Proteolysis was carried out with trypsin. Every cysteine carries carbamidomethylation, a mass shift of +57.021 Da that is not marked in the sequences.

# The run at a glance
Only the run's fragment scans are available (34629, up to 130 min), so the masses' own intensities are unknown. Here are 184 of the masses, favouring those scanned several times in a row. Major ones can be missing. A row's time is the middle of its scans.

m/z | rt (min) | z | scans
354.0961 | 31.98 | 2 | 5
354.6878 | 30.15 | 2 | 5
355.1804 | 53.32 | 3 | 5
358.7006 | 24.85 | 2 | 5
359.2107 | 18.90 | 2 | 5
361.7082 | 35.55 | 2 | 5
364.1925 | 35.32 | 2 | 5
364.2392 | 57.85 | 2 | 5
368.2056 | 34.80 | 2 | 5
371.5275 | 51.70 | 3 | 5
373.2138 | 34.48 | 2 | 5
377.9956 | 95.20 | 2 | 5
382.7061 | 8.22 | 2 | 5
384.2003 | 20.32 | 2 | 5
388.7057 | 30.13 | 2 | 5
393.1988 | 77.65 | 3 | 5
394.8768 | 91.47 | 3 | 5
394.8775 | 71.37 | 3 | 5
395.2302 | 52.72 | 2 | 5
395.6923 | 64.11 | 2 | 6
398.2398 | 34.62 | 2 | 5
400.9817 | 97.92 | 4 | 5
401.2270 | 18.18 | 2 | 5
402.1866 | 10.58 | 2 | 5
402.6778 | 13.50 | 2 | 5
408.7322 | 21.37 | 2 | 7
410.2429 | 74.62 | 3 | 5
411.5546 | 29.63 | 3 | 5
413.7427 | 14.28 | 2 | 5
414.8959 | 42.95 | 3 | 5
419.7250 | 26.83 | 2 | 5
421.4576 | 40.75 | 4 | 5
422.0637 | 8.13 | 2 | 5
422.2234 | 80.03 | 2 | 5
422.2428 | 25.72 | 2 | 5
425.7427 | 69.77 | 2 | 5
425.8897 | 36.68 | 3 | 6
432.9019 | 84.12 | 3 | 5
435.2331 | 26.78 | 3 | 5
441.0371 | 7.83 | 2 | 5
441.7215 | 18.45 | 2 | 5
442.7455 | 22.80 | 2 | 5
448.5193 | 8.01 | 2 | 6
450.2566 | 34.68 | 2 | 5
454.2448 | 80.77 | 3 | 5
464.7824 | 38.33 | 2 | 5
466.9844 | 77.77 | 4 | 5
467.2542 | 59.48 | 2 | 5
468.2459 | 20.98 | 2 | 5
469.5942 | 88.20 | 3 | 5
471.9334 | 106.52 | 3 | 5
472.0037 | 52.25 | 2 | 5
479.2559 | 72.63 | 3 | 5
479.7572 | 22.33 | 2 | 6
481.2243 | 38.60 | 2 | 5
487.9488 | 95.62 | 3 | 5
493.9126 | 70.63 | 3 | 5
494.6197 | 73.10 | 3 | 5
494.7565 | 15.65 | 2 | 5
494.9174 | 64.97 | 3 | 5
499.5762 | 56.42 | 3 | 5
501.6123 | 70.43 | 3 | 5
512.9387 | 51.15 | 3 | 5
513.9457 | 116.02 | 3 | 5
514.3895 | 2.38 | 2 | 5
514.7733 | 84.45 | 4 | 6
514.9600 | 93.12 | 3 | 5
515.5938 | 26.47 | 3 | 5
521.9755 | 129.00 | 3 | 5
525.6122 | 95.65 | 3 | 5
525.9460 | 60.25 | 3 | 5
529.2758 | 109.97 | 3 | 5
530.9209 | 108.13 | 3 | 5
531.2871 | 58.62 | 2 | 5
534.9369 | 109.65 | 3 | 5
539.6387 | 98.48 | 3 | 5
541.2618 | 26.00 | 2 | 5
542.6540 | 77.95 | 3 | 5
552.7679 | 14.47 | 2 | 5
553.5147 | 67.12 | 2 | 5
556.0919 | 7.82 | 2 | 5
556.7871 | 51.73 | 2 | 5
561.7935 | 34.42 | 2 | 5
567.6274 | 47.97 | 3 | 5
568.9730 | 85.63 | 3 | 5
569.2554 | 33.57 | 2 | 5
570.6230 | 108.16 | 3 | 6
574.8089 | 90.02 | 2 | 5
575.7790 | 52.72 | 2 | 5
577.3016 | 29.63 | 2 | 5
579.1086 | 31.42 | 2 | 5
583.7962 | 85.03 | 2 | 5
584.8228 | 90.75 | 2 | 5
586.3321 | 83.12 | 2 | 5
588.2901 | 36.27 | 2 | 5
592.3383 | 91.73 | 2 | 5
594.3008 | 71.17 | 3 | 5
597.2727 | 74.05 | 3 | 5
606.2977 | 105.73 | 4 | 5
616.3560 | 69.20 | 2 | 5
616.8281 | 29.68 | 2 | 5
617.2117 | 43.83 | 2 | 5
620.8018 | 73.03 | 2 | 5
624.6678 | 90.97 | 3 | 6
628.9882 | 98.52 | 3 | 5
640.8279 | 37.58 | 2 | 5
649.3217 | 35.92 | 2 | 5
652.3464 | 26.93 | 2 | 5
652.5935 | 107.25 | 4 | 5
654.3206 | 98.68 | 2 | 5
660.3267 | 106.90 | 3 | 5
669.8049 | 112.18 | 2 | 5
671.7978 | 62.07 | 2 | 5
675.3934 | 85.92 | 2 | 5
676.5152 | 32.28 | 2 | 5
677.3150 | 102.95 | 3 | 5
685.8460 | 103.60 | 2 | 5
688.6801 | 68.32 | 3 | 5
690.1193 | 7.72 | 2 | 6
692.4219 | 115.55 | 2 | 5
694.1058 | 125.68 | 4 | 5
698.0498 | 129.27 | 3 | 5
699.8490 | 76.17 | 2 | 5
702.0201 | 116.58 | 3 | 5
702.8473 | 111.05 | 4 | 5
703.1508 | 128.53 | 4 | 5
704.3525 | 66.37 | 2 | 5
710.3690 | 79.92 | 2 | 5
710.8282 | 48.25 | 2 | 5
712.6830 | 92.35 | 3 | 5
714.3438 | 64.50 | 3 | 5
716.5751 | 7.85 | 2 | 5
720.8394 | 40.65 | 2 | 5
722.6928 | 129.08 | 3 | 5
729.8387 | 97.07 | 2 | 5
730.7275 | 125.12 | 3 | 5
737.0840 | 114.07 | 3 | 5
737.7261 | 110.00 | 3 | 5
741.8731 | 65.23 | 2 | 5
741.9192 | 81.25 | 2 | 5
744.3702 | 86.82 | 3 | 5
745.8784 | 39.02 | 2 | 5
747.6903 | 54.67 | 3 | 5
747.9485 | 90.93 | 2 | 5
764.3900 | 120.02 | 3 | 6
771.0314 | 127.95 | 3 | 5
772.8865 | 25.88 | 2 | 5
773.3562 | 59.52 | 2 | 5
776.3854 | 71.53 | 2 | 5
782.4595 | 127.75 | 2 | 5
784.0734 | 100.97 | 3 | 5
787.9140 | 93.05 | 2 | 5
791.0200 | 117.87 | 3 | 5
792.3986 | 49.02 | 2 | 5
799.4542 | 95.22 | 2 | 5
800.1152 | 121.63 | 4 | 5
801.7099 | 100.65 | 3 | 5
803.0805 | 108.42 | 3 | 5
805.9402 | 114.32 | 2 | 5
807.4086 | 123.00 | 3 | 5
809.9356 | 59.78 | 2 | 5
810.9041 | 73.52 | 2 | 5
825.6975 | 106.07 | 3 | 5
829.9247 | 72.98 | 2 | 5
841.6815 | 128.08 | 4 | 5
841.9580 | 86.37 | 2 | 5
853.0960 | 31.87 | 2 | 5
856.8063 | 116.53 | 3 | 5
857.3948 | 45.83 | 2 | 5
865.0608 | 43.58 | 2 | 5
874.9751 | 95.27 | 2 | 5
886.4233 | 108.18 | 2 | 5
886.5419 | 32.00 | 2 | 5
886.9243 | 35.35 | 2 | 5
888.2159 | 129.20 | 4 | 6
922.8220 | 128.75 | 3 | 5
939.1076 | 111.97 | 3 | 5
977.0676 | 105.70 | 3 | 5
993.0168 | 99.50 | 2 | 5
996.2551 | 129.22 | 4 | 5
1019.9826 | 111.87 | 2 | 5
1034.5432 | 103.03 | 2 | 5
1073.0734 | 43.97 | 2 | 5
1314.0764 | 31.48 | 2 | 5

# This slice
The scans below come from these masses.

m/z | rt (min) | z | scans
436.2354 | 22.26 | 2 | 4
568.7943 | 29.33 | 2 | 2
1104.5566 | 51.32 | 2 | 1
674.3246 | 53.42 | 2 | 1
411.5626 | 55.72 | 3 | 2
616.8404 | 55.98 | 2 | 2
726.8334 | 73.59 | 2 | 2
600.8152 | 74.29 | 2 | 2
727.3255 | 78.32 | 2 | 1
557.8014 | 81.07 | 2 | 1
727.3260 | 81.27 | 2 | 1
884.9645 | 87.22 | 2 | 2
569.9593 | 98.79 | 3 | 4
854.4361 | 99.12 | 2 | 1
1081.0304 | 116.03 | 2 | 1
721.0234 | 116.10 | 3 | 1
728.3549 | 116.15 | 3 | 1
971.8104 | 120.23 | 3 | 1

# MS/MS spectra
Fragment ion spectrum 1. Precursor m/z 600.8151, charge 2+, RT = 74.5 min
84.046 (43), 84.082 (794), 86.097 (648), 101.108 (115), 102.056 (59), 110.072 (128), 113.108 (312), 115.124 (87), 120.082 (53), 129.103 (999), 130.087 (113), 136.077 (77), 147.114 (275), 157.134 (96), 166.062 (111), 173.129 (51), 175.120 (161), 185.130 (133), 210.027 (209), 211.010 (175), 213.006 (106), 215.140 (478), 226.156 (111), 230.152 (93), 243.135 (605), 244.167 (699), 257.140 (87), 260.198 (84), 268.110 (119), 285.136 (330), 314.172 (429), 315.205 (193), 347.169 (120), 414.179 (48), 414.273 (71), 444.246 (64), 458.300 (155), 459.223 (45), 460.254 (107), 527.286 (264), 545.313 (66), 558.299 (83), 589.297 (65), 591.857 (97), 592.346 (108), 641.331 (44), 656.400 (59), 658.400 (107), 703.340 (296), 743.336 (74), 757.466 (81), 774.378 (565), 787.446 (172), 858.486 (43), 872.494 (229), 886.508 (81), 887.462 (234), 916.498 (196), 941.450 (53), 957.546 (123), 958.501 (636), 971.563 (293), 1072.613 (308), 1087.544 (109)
Ranking:
1) LEALANELGDR - 0.99
Fragment annotation:
immonium L/I	86.10
y9	958.50
b2	243.14
y7	774.38
a2	215.14
b3	314.17
y6	703.34
y8	887.46
y1	175.12
y3	347.17
y10	1087.54
y4	460.25
y5	589.30
immonium E	102.06
immonium E-H2O	84.05
Probably co-isolated: KTVDVLMVAPK [z=2] - y1 147.11, b2 230.15, y2 244.17, y3 315.21, y4 414.27, b4 444.25, y5 545.31, b6 656.40, y6 658.40, y7 757.47, b7 787.45, y8 872.49, b8 886.51, b9 957.55, y9 971.56, y10 1072.61

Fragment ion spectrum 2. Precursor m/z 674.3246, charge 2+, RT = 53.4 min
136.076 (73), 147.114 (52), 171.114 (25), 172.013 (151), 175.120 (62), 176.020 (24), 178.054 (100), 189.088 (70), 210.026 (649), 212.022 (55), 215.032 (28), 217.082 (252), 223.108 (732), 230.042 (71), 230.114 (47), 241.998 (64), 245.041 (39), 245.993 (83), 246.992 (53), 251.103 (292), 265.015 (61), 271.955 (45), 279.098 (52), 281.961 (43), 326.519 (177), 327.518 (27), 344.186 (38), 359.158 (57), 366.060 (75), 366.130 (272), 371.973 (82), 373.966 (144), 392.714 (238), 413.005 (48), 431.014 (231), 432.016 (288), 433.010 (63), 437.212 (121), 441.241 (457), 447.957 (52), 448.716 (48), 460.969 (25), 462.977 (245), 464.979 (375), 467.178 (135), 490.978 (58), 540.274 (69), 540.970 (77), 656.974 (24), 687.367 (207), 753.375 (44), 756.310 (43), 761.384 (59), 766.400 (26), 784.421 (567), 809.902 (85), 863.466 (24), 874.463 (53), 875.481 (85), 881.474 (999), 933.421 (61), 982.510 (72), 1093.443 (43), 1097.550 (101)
Ranking:
1) SYDTPPPGGESLK - 0.99
Fragment annotation:
y9	881.47
a2	223.11
y8	784.42
y9++	441.24
b2	251.10
b3	366.13
internal DT	217.08
y8++	392.71
y7	687.37
b4	467.18
y11	1097.55
immonium Y	136.08
internal DT-CO	189.09
y11-H2O++	540.27
internal YD	279.10
y1	147.11
y7++	344.19
y9-H2O	863.47

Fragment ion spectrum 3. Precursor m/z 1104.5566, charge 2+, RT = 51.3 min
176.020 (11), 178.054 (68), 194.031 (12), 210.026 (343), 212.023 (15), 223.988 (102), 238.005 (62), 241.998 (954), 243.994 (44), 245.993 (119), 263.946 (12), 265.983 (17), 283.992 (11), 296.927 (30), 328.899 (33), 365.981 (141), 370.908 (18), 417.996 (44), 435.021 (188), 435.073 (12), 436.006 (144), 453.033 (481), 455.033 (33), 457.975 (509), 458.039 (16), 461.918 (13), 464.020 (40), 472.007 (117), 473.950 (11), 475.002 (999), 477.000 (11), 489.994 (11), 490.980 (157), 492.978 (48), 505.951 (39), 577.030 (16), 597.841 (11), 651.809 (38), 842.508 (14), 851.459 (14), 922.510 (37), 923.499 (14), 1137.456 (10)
Ranking: unknown

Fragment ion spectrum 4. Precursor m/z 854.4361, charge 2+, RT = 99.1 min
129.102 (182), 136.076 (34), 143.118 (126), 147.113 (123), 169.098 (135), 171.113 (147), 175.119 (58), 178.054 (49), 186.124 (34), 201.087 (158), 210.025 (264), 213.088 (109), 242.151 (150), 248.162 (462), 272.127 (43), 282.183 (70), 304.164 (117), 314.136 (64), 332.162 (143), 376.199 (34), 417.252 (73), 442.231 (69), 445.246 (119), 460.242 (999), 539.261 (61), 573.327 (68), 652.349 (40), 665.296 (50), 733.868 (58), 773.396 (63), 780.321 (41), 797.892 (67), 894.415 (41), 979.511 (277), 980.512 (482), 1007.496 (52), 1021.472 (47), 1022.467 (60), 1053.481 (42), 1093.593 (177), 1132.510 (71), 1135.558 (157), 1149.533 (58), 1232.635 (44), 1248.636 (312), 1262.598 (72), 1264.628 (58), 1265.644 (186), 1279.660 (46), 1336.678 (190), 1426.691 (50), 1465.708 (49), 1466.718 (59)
Ranking:
1) AGISFGKDDMLIPDTK - 0.90
Fragment annotation:
y4	460.24
y2	248.16
b12	1248.64
y1-H2O	129.10
b11	1135.56
b3	242.15
y1	147.11
y4-H2O	442.23
y5	573.33
internal PDT	314.14
b10	1022.47
y13	1466.72
y13++	733.87
y11	1232.64
Probably co-isolated: AVAEAGDLPVMIYSNR [z=2] - b2 171.11, y1 175.12, y3 376.20, y4 539.26, y5 652.35, y8 979.51

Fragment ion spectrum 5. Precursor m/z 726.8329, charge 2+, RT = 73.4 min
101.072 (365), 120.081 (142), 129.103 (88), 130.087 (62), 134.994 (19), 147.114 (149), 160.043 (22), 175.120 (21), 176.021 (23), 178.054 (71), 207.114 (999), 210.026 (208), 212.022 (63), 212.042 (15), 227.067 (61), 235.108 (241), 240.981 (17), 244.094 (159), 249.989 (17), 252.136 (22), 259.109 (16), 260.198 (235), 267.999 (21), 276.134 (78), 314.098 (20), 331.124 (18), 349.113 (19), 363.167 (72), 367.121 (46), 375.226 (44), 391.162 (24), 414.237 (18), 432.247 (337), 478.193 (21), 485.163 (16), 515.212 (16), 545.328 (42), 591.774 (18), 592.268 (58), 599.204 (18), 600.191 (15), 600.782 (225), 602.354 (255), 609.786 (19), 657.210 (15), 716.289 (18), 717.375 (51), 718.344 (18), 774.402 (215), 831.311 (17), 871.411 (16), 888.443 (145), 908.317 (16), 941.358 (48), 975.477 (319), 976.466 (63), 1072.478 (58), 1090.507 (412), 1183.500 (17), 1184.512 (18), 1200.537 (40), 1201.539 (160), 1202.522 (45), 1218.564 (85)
Ranking:
1) SFQDSNGDGIGDLK - 0.99
Fragment annotation:
a2	207.11
y11	1090.51
immonium Q	101.07
y4	432.25
y10	975.48
y6	602.35
b2	235.11
y2	260.20
y12-H2O++	600.78
y8	774.40
y12-NH3	1201.54
internal QD	244.09
y1	147.11
y9	888.44
immonium F	120.08
y1-H2O	129.10
y12	1218.56
internal FQ	276.13
b3	363.17
y1-NH3	130.09
y7	717.38
y3	375.23
y5	545.33
internal FQD	391.16
b4	478.19
y12++	609.79
y4-H2O	414.24
internal QDS	331.12
y9-NH3	871.41

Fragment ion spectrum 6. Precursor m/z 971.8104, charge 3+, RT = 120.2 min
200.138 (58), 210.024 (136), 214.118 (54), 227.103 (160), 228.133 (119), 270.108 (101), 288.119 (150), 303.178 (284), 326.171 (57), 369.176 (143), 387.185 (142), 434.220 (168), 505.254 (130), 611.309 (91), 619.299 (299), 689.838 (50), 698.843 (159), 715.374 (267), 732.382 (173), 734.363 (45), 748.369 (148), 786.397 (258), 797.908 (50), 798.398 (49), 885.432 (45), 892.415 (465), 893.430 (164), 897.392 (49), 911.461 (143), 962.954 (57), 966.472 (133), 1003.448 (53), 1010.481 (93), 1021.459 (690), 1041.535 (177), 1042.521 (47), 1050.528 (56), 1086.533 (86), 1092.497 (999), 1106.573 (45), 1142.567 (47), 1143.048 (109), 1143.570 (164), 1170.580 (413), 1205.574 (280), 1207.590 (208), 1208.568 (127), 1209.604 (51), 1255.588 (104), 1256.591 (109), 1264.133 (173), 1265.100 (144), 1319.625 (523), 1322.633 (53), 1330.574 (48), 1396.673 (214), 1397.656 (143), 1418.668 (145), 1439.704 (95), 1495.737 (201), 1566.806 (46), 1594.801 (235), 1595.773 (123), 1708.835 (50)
Ranking:
1) GETVLENAAREPEVVNLAECLNAMGAR - 0.99
Fragment annotation:
y10	1092.50
y9	1021.46
y12	1319.63
y8	892.42
b11	1170.58
y6	619.30
y3	303.18
y11	1205.57
b15	1594.80
b13	1396.67
y22++	1207.59
b14	1495.74
b10	1041.54
y7	732.38
y23++	1264.13
y4	434.22
internal EP	227.10
b13++	698.84
b3	288.12
b14++	748.37
y13	1418.67
b4-H2O	369.18
b17++	911.46
b4	387.19
y5	505.25
internal NL	228.13
y21++	1143.05
y23-NH3++	1255.59
b3-H2O	270.11
b6-H2O	611.31
internal NL-CO	200.14
internal PEV	326.17
y19++	1050.53
internal VN	214.12
y9-H2O	1003.45
b16	1708.84
b15++	797.91
b13-H2O++	689.84
a15	1566.81
b9	885.43

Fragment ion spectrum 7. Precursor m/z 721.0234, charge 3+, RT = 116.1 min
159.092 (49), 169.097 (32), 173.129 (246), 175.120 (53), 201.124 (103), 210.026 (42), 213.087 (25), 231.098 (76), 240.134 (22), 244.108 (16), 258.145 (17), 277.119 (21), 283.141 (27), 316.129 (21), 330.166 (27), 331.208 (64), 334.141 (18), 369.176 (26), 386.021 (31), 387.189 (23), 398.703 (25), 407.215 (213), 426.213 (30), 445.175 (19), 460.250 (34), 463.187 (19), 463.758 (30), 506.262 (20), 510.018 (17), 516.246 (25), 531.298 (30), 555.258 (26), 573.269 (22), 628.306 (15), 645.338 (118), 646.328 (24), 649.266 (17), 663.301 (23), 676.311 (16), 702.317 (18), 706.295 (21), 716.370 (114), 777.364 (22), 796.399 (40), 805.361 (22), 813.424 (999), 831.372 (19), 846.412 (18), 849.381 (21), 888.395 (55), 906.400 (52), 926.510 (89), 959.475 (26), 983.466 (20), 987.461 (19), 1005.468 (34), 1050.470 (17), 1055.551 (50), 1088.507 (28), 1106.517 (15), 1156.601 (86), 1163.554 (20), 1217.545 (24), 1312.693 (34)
Ranking:
1) SIEGFEWGVTELPANAEGVR - 0.99
Fragment annotation:
y8	813.42
a2	173.13
y8++	407.22
y6	645.34
y7	716.37
b2	201.12
y9	926.51
y11	1156.60
internal TE	231.10
y3	331.21
b8-H2O	888.40
y1	175.12
b8	906.40
y10	1055.55
immonium W	159.09
y8-NH3	796.40
y4	460.25
y13	1312.69
b9	1005.47
internal PA	169.10
y9++	463.76
b10-H2O	1088.51
internal PAN	283.14
b3	330.17
b4-H2O	369.18
internal TE-H2O	213.09
b5-H2O	516.25
y8-NH3++	398.70
b11-H2O	1217.55
b6	663.30
b4	387.19
internal GVT-H2O	240.13
internal EW	316.13
b7	849.38
internal FE	277.12
b7-H2O	831.37
b9-H2O	987.46
internal EGFE	463.19
internal EGF	334.14
internal GVT	258.15
internal WG	244.11
b10	1106.52
y6-NH3	628.31

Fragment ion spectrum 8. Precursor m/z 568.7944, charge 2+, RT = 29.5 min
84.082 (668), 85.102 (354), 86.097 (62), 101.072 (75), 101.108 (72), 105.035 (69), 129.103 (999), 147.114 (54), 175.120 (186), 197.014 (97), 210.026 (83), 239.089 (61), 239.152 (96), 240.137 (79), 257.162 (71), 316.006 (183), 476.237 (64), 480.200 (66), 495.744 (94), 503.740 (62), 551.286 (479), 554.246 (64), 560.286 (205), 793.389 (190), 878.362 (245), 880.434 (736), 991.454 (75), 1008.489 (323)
Ranking:
1) KQSGGTGQFAR - 0.90
Fragment annotation:
y9	880.43
immonium K-NH3	84.08
y10	1008.49
precursor-NH3++	560.29
y1	175.12
b2-H2O	239.15
y10-H2O++	495.74
b2-NH3	240.14
y10-NH3	991.45
immonium Q	101.07
a1	101.11
b2	257.16

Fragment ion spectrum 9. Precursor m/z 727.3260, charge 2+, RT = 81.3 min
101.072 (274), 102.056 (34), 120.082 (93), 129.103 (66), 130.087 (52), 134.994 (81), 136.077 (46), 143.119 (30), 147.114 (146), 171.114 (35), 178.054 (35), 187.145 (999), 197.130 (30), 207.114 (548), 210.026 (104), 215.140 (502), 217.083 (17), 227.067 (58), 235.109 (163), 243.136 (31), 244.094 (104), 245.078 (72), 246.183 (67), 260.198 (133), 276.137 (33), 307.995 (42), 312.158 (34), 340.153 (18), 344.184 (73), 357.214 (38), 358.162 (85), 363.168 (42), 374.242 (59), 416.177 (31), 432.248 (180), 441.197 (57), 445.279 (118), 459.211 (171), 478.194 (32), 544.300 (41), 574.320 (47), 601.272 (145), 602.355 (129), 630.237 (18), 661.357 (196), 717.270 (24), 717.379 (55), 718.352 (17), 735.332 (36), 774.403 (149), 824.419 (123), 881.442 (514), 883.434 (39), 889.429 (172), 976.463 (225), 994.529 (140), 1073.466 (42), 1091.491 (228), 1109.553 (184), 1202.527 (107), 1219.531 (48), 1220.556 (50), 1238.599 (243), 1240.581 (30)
Against scan 5, the neutral mass is about 0.99 Da heavier. Recurring here: that scan's b3, b4, y1, y2, y4, y6, y7 and y8. Moved by the same mass: scan 5's y9 to 889.43, y10 to 976.46, y11 to 1091.49.
Ranking:
1) SFQDSN(deam)GDGIGDLK - 0.99
Fragment annotation:
a2	207.11
immonium Q	101.07
y11	1091.49
y10	976.46
y4	432.25
y9	889.43
b2	235.11
y8	774.40
y1	147.11
y12-H2O++	601.27
y2	260.20
y6	602.36
y12-NH3	1202.53
immonium F	120.08
y1-H2O	129.10
y7	717.38
y1-NH3	130.09
b3	363.17
y3-H2O	357.21
b4	478.19

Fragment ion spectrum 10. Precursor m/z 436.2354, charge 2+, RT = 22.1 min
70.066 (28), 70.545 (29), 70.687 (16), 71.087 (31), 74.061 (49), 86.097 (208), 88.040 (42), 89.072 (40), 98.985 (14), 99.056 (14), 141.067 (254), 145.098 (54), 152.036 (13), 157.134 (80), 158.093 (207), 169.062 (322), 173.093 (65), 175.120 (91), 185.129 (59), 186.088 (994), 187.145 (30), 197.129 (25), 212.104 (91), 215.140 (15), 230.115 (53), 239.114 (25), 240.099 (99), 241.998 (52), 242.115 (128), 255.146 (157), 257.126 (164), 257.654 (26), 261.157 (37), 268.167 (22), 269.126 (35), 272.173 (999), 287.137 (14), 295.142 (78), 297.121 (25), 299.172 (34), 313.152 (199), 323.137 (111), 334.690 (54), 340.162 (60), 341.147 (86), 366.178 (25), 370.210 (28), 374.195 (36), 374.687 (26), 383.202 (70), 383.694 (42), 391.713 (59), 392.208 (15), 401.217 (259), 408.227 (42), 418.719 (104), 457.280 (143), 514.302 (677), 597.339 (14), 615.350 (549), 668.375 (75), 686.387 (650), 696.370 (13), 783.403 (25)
Ranking:
1) ANATIEPR - 0.99
Fragment annotation:
y2	272.17
b2	186.09
y4	514.30
y6	686.39
y5	615.35
b2-NH3	169.06
y3	401.22
immonium L/I	86.10
a2	158.09
b3	257.13
y2-NH3	255.15
b3-NH3	240.10
y1	175.12
b4-NH3	341.15
y6-H2O	668.38
y3-H2O	383.20
internal AT	173.09
b4-H2O	340.16
y7-H2O++	391.71
y6-H2O++	334.69
internal AT-CO	145.10
immonium T	74.06
internal NAT-H2O	269.13
y5-H2O++	299.17
internal TI-CO	187.15
immonium P	70.07
y4++	257.65
b3-H2O	239.11
y7-NH3	783.40
internal TI-H2O	197.13
internal TI	215.14
y7-NH3++	392.21
internal NAT	287.14
y5-H2O	597.34

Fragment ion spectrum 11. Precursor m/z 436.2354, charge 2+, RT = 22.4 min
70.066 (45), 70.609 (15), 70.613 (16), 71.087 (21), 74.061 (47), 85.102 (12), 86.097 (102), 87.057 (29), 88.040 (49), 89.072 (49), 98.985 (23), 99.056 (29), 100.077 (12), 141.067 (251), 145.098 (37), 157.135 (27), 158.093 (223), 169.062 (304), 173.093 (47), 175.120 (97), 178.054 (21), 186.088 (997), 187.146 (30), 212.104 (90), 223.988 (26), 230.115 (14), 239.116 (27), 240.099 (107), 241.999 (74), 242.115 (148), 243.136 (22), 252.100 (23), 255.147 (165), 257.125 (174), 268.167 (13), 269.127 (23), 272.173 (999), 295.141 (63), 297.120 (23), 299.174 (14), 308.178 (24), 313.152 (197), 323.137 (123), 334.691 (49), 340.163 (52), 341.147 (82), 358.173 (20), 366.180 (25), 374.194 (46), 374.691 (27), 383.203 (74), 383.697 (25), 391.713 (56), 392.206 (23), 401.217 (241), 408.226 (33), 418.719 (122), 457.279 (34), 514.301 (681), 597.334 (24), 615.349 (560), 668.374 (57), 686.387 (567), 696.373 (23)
The same precursor as scan 10 and at about the same time. Shared peaks include that scan's b2, b3, y1, y2, y3, y4, y5 and y6.
Ranking:
1) ANATIEPR - 0.99
Fragment annotation:
y2	272.17
b2	186.09
y4	514.30
y6	686.39
y5	615.35
b2-NH3	169.06
y3	401.22
a2	158.09
b3	257.13
y2-NH3	255.15
b3-NH3	240.10
immonium L/I	86.10
y1	175.12
b4-NH3	341.15
y3-H2O	383.20
y6-H2O	668.37
y7-H2O++	391.71
b4-H2O	340.16
y6-H2O++	334.69
internal AT	173.09
immonium T	74.06
immonium P	70.07
internal AT-CO	145.10
immonium N	87.06
b3-H2O	239.12
y5++	308.18
y5-H2O	597.33
y7-NH3++	392.21
internal IE	243.14
b4	358.17
y5-H2O++	299.17

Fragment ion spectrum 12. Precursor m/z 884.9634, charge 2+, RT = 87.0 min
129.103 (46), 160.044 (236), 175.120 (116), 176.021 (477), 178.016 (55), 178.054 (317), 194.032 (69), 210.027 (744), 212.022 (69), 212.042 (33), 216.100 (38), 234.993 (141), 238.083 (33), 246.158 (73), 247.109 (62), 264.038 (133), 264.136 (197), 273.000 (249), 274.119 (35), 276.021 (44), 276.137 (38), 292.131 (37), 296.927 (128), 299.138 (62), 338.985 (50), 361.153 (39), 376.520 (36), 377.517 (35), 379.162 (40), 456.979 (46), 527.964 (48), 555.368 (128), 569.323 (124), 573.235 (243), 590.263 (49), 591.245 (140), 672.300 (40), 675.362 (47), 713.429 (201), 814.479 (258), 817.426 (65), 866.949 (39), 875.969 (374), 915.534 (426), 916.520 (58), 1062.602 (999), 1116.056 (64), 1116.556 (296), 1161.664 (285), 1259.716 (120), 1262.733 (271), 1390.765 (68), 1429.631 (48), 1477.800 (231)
Ranking:
1) QYSQTVFTTGTPLVAR - 0.99
Fragment annotation:
y10	1062.60
y9	915.53
precursor-H2O++	875.97
y11	1161.66
y12	1262.73
y8	814.48
y14	1477.80
y7	713.43
a2	264.14
b5-NH3	591.25
y5	555.37
y1	175.12
y2	246.16
y13	1390.77
b5-H2O	590.26
b3	379.16
b3-H2O	361.15
internal SQ	216.10
b2	292.13
b2-H2O	274.12

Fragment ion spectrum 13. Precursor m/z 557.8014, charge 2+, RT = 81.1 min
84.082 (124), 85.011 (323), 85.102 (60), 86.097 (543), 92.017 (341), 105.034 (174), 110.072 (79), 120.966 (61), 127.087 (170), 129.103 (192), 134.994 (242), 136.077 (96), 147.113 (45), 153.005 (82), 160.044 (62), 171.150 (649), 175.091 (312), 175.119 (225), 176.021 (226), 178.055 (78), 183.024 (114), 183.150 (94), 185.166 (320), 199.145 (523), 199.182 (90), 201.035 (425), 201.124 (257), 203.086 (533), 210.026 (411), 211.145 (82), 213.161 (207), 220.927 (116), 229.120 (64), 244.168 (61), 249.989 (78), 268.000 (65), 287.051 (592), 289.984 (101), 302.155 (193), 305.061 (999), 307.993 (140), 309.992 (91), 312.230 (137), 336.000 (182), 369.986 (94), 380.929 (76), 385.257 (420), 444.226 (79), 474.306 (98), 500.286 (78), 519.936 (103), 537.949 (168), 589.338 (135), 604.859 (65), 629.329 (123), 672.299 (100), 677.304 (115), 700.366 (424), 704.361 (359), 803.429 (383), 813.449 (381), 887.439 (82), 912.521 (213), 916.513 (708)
Ranking:
1) AMVLAEDPLR - 0.99
Fragment annotation:
immonium L/I	86.10
b2	203.09
y6	700.37
y3	385.26
y7	813.45
a2	175.09
y1	175.12
y8	912.52
b3	302.16
y5	629.33
y4	500.29
Probably co-isolated: VVLVDDSIVR [z=2] - b2 199.15, b3 312.23, y4 474.31, y5 589.34, y6 704.36, y7 803.43, y8 916.51

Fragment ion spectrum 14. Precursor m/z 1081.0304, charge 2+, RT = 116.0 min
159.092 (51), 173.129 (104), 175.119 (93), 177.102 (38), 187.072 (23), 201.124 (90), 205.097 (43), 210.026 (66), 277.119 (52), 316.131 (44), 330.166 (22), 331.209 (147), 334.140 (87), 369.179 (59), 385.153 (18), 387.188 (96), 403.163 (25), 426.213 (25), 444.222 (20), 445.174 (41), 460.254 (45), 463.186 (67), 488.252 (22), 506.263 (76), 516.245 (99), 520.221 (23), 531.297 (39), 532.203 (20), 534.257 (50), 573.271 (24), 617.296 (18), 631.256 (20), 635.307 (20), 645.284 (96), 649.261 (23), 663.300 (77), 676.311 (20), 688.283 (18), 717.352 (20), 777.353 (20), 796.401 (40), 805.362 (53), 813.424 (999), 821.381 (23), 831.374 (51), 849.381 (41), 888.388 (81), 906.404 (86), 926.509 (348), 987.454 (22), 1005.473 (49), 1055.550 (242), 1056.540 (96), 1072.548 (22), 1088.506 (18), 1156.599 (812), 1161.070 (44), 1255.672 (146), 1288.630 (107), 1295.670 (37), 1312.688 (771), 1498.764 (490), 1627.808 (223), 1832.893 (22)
The same neutral mass as scan 7, in a different charge state and at about the same time. Shared peaks include scan 7's y1, y3, y4, y8, y9, y10, y11 and y13.
Ranking:
1) SIEGFEWGVTELPANAEGVR - 0.99
Fragment annotation:
y8	813.42
y11	1156.60
y13	1312.69
y14	1498.76
y9	926.51
y10	1055.55
y15	1627.81
y3	331.21
y12	1255.67
a2	173.13
b5-H2O	516.25
b6-H2O	645.28
b4	387.19
y1	175.12
b2	201.12
internal EGF	334.14
b8	906.40
b8-H2O	888.39
b6	663.30
a5	506.26
internal EGFE	463.19
b4-H2O	369.18
internal FE	277.12
immonium W	159.09
b7-H2O	831.37
b5	534.26
b9	1005.47
y4	460.25
internal EW	316.13
internal GF	205.10
b7	849.38
y8-NH3	796.40
internal GF-CO	177.10
y13-NH3	1295.67
a7	821.38
internal GFEW	520.22
internal EG	187.07
b9-H2O	987.45
b3	330.17
a6	635.31
internal WGVT	444.22
b10-H2O	1088.51

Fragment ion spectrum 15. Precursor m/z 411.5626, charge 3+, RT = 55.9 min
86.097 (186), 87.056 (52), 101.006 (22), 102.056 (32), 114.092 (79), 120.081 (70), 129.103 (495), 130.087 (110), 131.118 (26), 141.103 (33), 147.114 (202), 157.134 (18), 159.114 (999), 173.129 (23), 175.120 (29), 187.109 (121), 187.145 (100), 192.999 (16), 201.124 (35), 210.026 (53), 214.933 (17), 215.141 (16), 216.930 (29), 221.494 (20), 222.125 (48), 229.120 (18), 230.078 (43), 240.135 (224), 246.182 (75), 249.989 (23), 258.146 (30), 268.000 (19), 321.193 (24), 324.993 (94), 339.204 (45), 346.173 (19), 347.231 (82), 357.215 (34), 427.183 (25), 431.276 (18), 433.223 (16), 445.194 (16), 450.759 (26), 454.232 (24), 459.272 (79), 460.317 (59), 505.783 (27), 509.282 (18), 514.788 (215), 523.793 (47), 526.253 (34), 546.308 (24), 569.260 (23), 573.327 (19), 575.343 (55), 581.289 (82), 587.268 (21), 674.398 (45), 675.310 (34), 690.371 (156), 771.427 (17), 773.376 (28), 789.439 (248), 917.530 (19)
Ranking:
1) SVEKVDDLTVK - 0.99
Fragment annotation:
a2	159.11
y1-H2O	129.10
y7	789.44
internal EK-H2O	240.14
y9-H2O++	514.79
y1	147.11
immonium L/I	86.10
y6	690.37
b2	187.11
y1-NH3	130.09
internal LT-CO	187.15
y3	347.23
y8++	459.27
y2	246.18
y4	460.32
y5	575.34
y9++	523.79
internal VEK-H2O	339.20
internal TV	201.12
internal VEK	357.22
immonium E	102.06
internal EK	258.15
b7	773.38
y8-NH3++	450.76
internal TV-CO	173.13
y8	917.53
y10++	573.33
internal VE	229.12
y7-H2O	771.43
internal DDLT	445.19
internal LT	215.14

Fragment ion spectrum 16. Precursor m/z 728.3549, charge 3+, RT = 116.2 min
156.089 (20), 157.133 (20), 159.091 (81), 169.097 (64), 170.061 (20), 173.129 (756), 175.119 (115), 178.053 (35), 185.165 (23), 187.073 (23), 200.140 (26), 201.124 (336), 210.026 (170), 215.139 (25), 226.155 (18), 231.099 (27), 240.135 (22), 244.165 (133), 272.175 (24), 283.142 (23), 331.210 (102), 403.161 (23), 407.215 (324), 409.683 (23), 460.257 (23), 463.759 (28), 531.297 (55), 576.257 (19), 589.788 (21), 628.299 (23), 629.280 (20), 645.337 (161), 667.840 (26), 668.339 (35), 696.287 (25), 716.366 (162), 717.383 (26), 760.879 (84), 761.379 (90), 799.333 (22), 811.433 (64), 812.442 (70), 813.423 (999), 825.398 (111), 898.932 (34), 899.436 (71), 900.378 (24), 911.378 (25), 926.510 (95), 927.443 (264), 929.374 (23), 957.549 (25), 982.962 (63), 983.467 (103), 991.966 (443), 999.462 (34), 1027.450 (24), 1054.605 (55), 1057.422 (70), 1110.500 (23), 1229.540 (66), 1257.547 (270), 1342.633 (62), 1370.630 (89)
Relative to scan 7, the neutral mass is about 21.99 Da heavier. Recurring here: that scan's y3, y4, y6, y7, y8, y8++, y9 and y9++.
Ranking:
1) SIEGFEWGVTELPANAEGVR and a sodium ion in place of a proton (+21.982 Da), position not fixed by the fragments - 0.90
Fragment annotation:
y8	813.42
a2	173.13
y18++	991.97
b2	201.12
y8++	407.22
b11	1257.55
y17++	927.44
y7	716.37
y6	645.34
y1	175.12
y15++	825.40
y18-NH3++	983.47
y3	331.21
y9	926.51
y14++ isotope	761.38
b12	1370.63
y14++	760.88
immonium W	159.09
y16++ isotope	899.44
internal PA	169.10
y18-H2O++	982.96
a12	1342.63
y5	531.30
y13++ isotope	668.34
y16++	898.93
y9++	463.76
y13++	667.84
y6-NH3	628.30
y4	460.26
internal EG	187.07
internal PAN	283.14
y11++	589.79

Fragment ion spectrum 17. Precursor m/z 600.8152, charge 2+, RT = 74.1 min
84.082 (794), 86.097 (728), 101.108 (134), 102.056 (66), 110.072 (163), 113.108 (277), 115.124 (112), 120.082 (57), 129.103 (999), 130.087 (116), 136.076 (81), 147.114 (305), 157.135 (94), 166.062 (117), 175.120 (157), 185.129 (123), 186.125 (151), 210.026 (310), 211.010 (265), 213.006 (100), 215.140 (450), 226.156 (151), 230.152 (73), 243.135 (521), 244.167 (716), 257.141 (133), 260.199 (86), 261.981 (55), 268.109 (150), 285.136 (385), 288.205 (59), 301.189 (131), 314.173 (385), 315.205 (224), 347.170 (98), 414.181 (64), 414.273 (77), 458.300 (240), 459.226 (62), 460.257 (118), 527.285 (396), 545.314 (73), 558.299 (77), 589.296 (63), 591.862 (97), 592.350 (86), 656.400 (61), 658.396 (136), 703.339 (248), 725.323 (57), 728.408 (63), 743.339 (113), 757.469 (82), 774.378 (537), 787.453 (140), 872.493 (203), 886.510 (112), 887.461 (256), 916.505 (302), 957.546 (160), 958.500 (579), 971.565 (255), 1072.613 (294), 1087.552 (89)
Same precursor as scan 1 and at about the same time. Shared peaks include scan 1's y3, y4, y5, y6, y7, y8, y9 and y10.
Ranking:
1) LEALANELGDR - 0.99
Fragment annotation:
immonium L/I	86.10
y9	958.50
y7	774.38
b2	243.14
a2	215.14
b3	314.17
y8	887.46
y6	703.34
y1	175.12
y4	460.26
y3	347.17
y10	1087.55
immonium E	102.06
y5	589.30
Probably co-isolated: KTVDVLMVAPK [z=2] - y1 147.11, b2 230.15, y2 244.17, y3 315.21, y4 414.27, y5 545.31, b6 656.40, y6 658.40, y7 757.47, y8 872.49, b8 886.51, b9 957.55, y9 971.57, y10 1072.61

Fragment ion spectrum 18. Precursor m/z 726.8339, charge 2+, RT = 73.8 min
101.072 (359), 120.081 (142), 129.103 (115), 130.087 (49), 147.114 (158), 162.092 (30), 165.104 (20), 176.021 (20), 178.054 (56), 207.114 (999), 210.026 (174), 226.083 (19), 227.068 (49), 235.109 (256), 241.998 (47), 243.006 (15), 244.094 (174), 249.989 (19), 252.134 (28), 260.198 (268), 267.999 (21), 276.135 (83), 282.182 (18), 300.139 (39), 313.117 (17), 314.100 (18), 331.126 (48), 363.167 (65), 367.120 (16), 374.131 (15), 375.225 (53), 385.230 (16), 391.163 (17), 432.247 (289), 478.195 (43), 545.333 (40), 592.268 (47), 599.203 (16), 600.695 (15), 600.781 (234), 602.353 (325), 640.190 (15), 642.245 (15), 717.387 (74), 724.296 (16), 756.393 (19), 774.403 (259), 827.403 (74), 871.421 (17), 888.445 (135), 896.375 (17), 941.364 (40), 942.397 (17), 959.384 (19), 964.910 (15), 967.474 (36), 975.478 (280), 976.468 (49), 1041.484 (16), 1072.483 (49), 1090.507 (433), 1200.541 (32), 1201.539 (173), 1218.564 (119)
Same precursor as scan 5 and at about the same time. The peaks in common include scan 5's y5, y6, y7, y8, y9, y10, y11 and y12.
Ranking:
1) SFQDSNGDGIGDLK - 0.99
Fragment annotation:
a2	207.11
y11	1090.51
immonium Q	101.07
y6	602.35
y4	432.25
y10	975.48
y2	260.20
y8	774.40
b2	235.11
y12-H2O++	600.78
internal QD	244.09
y12-NH3	1201.54
y1	147.11
immonium F	120.08
y9	888.45
y12	1218.56
y1-H2O	129.10
internal FQ	276.14
y7	717.39
b3	363.17
y3	375.23
y1-NH3	130.09
internal QDS	331.13
b4	478.20
y5	545.33
y8-H2O	756.39
internal FQD	391.16
internal QDS-H2O	313.12
y9-NH3	871.42
internal DSNG	374.13

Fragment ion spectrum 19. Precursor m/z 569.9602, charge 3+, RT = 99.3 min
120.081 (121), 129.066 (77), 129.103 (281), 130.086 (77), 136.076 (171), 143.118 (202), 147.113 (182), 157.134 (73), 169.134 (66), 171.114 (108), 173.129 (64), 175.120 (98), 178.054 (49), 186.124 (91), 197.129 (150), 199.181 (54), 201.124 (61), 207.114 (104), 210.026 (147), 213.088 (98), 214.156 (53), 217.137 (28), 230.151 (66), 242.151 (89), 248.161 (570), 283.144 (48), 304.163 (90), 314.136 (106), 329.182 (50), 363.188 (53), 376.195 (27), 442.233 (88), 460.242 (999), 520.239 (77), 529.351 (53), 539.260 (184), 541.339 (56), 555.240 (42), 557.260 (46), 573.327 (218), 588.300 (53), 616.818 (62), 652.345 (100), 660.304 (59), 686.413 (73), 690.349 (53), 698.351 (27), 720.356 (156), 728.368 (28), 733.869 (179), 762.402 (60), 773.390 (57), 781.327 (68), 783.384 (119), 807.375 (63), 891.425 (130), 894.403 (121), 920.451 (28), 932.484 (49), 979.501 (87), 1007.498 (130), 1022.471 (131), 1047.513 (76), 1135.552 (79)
Same neutral mass as scan 4, at another charge and at about the same time. The peaks in common include that scan's b3, b10, b11, y1, y2, y4, y5 and y13++.
Ranking:
1) AGISFGKDDMLIPDTK - 0.99
Fragment annotation:
y4	460.24
y2	248.16
y1-H2O	129.10
y5	573.33
internal GI-CO	143.12
y1	147.11
y13++	733.87
b10	1022.47
b9	891.43
immonium F	120.08
internal GI	171.11
internal PDT	314.14
internal PD	213.09
internal GK	186.12
b3	242.15
y4-H2O	442.23
b11	1135.55
b2	129.07
y1-NH3	130.09
y9	1047.51
y6	686.41
y2-H2O	230.15
internal IS-CO	173.13
y11++	616.82
internal IS	201.12
a3	214.16
y3	363.19
y12++	690.35
y10++	588.30
b4	329.18
y8	932.48

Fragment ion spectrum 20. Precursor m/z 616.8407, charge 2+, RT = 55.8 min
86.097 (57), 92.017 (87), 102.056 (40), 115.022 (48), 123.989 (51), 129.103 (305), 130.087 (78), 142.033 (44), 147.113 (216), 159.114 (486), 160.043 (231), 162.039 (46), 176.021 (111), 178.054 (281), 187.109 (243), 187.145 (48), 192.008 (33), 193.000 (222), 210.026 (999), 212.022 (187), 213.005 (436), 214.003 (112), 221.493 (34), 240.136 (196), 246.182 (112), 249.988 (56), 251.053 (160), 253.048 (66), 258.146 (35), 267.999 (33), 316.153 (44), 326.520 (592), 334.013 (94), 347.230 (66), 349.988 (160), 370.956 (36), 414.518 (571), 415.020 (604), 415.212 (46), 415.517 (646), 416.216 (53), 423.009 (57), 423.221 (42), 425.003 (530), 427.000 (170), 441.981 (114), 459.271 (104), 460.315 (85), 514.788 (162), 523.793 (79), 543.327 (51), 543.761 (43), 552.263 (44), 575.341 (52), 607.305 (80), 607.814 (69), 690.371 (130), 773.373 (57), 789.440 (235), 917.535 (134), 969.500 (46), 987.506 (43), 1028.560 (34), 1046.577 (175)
Same neutral mass as scan 15, at another charge and at about the same time. The peaks in common include scan 15's y3, y4, y5, y6, y7, y8, y8++ and y9++.
Ranking:
1) SVEKVDDLTVK - 0.99
Fragment annotation:
a2	159.11
y1-H2O	129.10
b2	187.11
y7	789.44
y1	147.11
y9	1046.58
y9-H2O++	514.79
y8	917.54
y6	690.37
y2	246.18
y8++	459.27
y4	460.32
y9++	523.79
y1-NH3	130.09
y3	347.23
immonium L/I	86.10
b7	773.37
y5	575.34
b9-H2O	969.50
b3	316.15
b9	987.51
immonium E	102.06
y9-H2O	1028.56

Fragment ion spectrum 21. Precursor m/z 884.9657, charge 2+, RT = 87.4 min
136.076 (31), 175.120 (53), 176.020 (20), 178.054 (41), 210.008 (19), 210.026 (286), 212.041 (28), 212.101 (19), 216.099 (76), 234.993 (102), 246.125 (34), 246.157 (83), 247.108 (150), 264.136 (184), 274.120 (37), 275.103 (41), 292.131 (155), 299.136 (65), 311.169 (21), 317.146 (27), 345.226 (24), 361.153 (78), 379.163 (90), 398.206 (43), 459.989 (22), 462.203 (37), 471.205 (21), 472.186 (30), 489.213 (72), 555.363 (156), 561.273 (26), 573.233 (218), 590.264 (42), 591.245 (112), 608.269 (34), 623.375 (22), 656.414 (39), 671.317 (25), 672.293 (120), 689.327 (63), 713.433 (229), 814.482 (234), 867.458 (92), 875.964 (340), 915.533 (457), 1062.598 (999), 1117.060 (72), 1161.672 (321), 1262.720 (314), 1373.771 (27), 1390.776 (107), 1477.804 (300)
The same precursor as scan 12 and at about the same time. Shared peaks include scan 12's y7, y8, y9, y10, y11, y12, y13 and y14.
Ranking:
1) QYSQTVFTTGTPLVAR - 0.99
Fragment annotation:
y10	1062.60
y9	915.53
precursor-H2O++	875.96
y11	1161.67
y12	1262.72
y14	1477.80
y8	814.48
y7	713.43
a2	264.14
y5	555.36
b2	292.13
b5-NH3	591.25
y13	1390.78
b3	379.16
y2	246.16
b3-H2O	361.15
internal SQ	216.10
b4-H2O	489.21
internal SQT-H2O	299.14
b6-H2O	689.33
y1	175.12
b5-H2O	590.26
b2-NH3	275.10
y6	656.41
b2-H2O	274.12
b5	608.27
immonium Y	136.08
internal SQT	317.15
y3	345.23

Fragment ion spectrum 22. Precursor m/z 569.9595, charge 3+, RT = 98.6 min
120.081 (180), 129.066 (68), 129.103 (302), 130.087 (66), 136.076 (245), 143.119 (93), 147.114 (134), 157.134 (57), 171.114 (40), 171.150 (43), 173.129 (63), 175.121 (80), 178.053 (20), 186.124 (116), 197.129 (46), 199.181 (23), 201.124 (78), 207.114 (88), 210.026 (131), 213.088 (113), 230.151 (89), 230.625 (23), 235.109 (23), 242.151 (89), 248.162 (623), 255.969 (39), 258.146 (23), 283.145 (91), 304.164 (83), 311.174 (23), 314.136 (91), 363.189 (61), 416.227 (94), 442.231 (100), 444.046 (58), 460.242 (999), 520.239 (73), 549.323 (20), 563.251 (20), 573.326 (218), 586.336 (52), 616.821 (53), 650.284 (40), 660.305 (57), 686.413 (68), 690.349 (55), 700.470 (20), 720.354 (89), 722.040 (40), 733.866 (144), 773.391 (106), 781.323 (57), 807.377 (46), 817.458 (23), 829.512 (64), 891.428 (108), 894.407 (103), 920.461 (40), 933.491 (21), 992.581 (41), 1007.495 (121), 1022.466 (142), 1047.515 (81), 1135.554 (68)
Same neutral mass as scan 4, at another charge. Shared peaks include scan 4's b3, b10, b11, y1, y2, y4, y5 and y13++.
Ranking:
1) AGISFGKDDMLIPDTK - 0.99
Fragment annotation:
y4	460.24
y2	248.16
y1-H2O	129.10
y5	573.33
immonium F	120.08
y13++	733.87
b10	1022.47
y1	147.11
internal GK	186.12
internal PD	213.09
b9	891.43
y4-H2O	442.23
internal GI-CO	143.12
internal PDT	314.14
y2-H2O	230.15
b3	242.15
internal SF-CO	207.11
y9	1047.52
internal IS	201.12
y6	686.41
b11	1135.55
b2	129.07
y1-NH3	130.09
internal IS-CO	173.13
y3	363.19
y12++	690.35
y11++	616.82
internal GI	171.11
internal GIS	258.15
b4-H2O	311.17
y4++	230.63
internal SF	235.11
y7	817.46

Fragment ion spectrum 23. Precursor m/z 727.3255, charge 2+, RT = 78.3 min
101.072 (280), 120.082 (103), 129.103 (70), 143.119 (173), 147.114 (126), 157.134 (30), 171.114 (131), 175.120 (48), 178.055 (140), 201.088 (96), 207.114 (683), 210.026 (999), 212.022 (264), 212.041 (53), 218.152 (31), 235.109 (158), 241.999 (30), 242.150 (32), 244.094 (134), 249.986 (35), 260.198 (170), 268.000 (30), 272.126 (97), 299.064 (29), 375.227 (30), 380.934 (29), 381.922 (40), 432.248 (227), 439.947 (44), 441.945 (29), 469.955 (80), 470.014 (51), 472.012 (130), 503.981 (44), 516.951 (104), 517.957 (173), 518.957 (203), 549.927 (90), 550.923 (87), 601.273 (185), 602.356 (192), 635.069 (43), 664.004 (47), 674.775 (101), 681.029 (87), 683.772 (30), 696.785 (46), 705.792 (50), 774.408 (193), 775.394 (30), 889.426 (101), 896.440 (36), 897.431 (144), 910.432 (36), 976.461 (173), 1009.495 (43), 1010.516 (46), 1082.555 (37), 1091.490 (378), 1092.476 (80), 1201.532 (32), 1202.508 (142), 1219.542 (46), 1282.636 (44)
Same precursor as scan 9, but 3 min earlier. The peaks in common include that scan's y1, y2, y4, y6, y8, y9, y10 and y11.
Ranking:
1) SFQDSN(deam)GDGIGDLK - 0.98
Fragment annotation:
a2	207.11
y11	1091.49
immonium Q	101.07
y4	432.25
y8	774.41
y6	602.36
y12-H2O++	601.27
y10	976.46
y2	260.20
b2	235.11
y12-NH3	1202.51
y1	147.11
immonium F	120.08
y9	889.43
y1-H2O	129.10
y12	1219.54
y12-H2O	1201.53
y3	375.23

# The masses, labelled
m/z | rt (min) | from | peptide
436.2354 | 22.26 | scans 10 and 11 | ANATIEPR
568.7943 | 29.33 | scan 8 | KQSGGTGQFAR
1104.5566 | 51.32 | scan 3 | unknown
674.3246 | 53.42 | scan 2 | SYDTPPPGGESLK
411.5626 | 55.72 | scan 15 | SVEKVDDLTVK
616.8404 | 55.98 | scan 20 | SVEKVDDLTVK
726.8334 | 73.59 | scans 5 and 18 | SFQDSNGDGIGDLK
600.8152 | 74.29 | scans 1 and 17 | LEALANELGDR
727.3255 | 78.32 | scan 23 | SFQDSN(deam)GDGIGDLK
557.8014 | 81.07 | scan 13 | AMVLAEDPLR
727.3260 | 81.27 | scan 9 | SFQDSN(deam)GDGIGDLK
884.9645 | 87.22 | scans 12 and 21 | QYSQTVFTTGTPLVAR
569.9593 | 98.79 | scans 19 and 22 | AGISFGKDDMLIPDTK
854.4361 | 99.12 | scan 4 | AGISFGKDDMLIPDTK
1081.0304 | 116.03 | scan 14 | SIEGFEWGVTELPANAEGVR
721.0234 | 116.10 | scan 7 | SIEGFEWGVTELPANAEGVR
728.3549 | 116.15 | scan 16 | SIEGFEWGVTELPANAEGVR plus a sodium ion in place of a proton (+21.982 Da), site not determined
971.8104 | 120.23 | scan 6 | GETVLENAAREPEVVNLAECLNAMGAR